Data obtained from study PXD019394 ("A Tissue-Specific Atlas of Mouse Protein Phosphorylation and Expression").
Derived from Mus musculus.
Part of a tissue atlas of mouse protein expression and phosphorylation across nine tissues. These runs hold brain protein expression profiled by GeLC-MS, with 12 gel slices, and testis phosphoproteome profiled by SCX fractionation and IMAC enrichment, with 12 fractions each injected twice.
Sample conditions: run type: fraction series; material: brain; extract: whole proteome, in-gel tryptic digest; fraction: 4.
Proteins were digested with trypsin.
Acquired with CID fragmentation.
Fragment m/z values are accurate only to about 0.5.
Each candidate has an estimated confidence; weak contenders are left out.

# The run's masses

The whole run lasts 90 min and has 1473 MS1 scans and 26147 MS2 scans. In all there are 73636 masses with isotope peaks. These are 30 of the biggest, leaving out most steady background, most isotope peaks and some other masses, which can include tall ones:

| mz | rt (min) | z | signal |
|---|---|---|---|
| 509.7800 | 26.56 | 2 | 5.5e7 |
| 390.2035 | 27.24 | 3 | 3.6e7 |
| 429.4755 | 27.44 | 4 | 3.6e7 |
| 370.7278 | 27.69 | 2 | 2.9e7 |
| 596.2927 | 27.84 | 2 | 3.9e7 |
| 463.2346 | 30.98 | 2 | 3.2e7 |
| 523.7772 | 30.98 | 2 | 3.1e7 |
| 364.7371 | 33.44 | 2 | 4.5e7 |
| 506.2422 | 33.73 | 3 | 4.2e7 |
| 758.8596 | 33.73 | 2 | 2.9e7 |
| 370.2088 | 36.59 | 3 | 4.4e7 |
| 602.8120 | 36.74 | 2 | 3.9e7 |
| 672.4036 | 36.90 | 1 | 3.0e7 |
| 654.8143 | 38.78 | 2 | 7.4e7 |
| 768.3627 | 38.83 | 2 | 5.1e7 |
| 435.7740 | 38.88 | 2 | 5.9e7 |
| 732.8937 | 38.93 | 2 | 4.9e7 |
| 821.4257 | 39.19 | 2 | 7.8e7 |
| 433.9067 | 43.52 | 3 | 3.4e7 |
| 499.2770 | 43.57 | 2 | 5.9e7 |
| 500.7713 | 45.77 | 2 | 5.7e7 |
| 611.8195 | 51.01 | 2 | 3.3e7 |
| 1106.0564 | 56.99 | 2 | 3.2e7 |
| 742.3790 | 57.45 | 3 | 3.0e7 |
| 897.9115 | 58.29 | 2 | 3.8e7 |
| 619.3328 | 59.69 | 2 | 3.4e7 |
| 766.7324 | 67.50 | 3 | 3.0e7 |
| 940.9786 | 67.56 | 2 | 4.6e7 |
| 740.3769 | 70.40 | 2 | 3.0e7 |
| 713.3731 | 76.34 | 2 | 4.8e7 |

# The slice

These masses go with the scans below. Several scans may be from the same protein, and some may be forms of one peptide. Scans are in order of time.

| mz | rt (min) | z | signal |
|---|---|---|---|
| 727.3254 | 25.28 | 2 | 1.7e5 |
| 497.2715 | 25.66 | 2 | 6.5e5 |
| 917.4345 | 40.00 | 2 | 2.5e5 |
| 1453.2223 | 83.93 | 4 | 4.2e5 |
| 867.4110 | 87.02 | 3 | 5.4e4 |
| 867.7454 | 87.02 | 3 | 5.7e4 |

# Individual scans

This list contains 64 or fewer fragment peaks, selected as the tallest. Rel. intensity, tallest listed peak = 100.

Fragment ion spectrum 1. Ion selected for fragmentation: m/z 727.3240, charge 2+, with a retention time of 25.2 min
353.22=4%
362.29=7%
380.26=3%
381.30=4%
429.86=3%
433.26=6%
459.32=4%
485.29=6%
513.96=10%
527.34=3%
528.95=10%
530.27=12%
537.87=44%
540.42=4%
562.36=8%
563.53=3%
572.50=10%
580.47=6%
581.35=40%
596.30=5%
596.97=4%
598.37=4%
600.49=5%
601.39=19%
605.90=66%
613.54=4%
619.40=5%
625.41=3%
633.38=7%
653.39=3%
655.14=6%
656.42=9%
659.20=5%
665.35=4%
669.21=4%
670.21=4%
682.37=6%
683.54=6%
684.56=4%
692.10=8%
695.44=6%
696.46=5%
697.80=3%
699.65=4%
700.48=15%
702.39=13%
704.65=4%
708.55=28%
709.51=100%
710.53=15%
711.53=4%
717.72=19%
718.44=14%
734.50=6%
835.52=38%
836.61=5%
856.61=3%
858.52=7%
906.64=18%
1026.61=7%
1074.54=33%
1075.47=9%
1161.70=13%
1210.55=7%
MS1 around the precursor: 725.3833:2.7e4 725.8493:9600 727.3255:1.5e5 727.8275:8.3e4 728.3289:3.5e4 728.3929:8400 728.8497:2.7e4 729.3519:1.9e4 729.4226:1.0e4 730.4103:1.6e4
Fragment annotation:
y4	459.32
y6	633.38
y8	835.52
b5	619.40
b11	1210.55
b11++	605.90
y7-H2O	702.39
b5-H2O	601.39
p-H2O++	718.44
y8 13C	836.61
Peptide matches: {"MEETQDSSSSKPK": 0.40}
From: Glycerophosphodiester phosphodiesterase domain-containing protein 4 (Gdpd4, Q3TT99), if the peptide is right

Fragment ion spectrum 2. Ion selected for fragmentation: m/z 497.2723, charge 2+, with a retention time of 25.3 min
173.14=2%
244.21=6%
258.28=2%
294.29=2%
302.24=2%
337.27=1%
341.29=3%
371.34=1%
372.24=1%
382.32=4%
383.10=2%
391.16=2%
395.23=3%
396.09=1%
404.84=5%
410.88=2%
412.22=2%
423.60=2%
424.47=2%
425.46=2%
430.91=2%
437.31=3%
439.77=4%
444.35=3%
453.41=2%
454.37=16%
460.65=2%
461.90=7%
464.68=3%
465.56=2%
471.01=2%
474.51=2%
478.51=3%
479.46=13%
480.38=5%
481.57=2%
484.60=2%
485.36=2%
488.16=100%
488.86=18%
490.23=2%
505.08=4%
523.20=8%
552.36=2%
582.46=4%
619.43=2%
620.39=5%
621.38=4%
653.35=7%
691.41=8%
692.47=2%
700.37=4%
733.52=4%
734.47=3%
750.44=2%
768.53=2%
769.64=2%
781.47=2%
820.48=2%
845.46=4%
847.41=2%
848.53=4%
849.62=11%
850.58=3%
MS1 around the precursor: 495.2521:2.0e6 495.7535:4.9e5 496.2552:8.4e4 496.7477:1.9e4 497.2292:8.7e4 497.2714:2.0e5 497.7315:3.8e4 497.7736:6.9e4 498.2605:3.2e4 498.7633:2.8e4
Fragment annotation:
y6	653.35
b4	341.29
b5	454.37
p-H2O++	488.16
Peptide matches: {"EGGPLAPQPK": 0.65, "QGPEQPLPK": 0.20}
More than one peptide fits the precursor and some of the fragments.
From: Inactive rhomboid protein 1 (Rhbdf1, Q6PIX5), if the peptide is right

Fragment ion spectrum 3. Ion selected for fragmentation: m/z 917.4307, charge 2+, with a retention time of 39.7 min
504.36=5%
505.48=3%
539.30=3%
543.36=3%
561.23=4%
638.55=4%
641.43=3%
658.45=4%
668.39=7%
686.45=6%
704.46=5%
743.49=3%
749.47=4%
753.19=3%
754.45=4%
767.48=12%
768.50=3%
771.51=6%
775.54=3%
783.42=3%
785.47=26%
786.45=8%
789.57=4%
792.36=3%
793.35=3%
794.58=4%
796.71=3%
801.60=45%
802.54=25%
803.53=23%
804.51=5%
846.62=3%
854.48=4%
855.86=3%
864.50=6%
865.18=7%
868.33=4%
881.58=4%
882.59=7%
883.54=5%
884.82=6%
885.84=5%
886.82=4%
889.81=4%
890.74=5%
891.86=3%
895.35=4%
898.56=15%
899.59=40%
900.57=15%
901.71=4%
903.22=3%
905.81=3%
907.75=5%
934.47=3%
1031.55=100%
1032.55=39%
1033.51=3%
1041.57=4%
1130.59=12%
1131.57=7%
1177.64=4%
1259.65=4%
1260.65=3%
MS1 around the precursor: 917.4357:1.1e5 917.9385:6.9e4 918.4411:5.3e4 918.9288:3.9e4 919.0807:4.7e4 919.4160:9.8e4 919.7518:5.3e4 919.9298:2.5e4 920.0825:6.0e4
Fragment annotation:
y8	934.47
y9	1031.55
y10	1130.59
b7	704.46
b8-H2O	785.47
b9-H2O	882.59
b8-H2O 13C	786.45
b9-H2O 13C	883.54
y9 13C	1032.55
Peptide matches: {"ELSSGTEVPGC(+71.04)QEGLTR": 0.40}
From: E3 ubiquitin-protein ligase BRE1B (Rnf40, Q3U319), if the peptide is right

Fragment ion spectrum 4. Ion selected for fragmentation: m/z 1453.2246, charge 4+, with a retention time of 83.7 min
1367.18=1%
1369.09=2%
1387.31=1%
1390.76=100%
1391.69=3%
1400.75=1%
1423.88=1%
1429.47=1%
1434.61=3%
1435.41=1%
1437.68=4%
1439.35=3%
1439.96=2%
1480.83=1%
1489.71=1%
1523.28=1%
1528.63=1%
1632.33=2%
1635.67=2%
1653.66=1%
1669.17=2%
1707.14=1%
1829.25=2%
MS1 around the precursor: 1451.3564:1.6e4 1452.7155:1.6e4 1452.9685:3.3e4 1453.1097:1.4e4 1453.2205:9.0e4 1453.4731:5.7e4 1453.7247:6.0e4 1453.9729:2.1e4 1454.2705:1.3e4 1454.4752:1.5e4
Fragment annotation: -
Peptide matches: none found

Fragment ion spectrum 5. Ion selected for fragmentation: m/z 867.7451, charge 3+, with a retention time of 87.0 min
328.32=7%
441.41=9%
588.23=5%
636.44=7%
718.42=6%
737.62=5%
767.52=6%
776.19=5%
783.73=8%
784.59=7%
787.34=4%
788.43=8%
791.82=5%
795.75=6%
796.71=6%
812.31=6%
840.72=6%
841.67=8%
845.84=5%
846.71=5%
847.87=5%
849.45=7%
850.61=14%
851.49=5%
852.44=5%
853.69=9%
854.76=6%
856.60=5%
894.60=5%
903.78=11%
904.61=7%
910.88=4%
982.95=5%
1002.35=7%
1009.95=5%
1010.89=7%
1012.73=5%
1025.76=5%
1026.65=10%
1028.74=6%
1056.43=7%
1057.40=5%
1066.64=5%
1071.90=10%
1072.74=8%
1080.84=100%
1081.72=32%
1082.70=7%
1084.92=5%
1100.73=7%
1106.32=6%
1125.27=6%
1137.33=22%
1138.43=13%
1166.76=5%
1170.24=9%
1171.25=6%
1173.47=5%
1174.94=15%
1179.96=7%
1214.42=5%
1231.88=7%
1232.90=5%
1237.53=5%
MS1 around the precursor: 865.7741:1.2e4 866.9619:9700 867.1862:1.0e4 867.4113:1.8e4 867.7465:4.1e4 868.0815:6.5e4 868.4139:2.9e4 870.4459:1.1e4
Fragment annotation:
y5	636.44
y8	1026.65
y11++	718.42
y15++	903.78
y18++	1080.84
y19++	1137.33
b3	328.32
b4	441.41
b20++	1170.24
y18-H2O++ or y18-NH3++	1071.90
Peptide matches: {"DVILPEQSPGEFDFNEFFNLDK isolated at M+1": 0.45, "DVILPEQ(+0.98)SPGEFDFNEFFNLDK": 0.05}
From: Eukaryotic translation initiation factor 4E transporter (Eif4enif1, Q9EST3), if the peptide is right

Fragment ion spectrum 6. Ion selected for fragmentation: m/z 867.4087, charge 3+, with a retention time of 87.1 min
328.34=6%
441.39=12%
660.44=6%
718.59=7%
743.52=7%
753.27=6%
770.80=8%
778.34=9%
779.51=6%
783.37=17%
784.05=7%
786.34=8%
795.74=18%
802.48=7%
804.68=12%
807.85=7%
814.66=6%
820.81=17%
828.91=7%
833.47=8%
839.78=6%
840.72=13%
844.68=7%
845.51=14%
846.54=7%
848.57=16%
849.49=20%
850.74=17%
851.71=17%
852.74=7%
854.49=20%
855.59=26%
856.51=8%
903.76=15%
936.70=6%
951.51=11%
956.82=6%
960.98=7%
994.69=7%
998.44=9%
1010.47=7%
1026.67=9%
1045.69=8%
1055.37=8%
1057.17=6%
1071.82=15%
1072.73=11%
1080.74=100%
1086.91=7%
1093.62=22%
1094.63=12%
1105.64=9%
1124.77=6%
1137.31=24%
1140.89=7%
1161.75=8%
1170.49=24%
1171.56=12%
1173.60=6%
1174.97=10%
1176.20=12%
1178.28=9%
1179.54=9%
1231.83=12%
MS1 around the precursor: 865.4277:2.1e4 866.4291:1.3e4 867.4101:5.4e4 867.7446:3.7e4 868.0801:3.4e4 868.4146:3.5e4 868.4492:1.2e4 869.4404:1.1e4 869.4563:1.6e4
Fragment annotation:
y8	1026.67
y9	1173.60
y11++	718.59
y15++	903.76
y18++	1080.74
y19++	1137.31
b3	328.34
b4	441.39
b20++	1170.49
y13-H2O++	802.48
Peptide matches: {"DVILPEQSPGEFDFNEFFNLDK": 0.90}
From: Eukaryotic translation initiation factor 4E transporter (Eif4enif1, Q9EST3)

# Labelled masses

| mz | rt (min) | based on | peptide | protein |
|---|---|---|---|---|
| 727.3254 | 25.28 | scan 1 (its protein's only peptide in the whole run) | MEETQDSSSSKPK (only a guess) | Gdpd4, if the peptide is right (rests on one peptide) |
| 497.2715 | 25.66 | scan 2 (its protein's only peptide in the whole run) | EGGPLAPQPK (uncertain) | Rhbdf1, if the peptide is right (rests on one peptide) |
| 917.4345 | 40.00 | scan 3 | ELSSGTEVPGC(+71.04)QEGLTR (only a guess) | Rnf40, if the peptide is right |
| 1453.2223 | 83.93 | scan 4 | unlabelled | - |
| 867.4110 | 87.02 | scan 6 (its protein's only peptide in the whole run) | DVILPEQSPGEFDFNEFFNLDK | Eif4enif1 (rests on one peptide) |
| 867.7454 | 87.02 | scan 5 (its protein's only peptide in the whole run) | DVILPEQSPGEFDFNEFFNLDK isolated at M+1 (only a guess) | Eif4enif1, if the peptide is right (rests on one peptide) |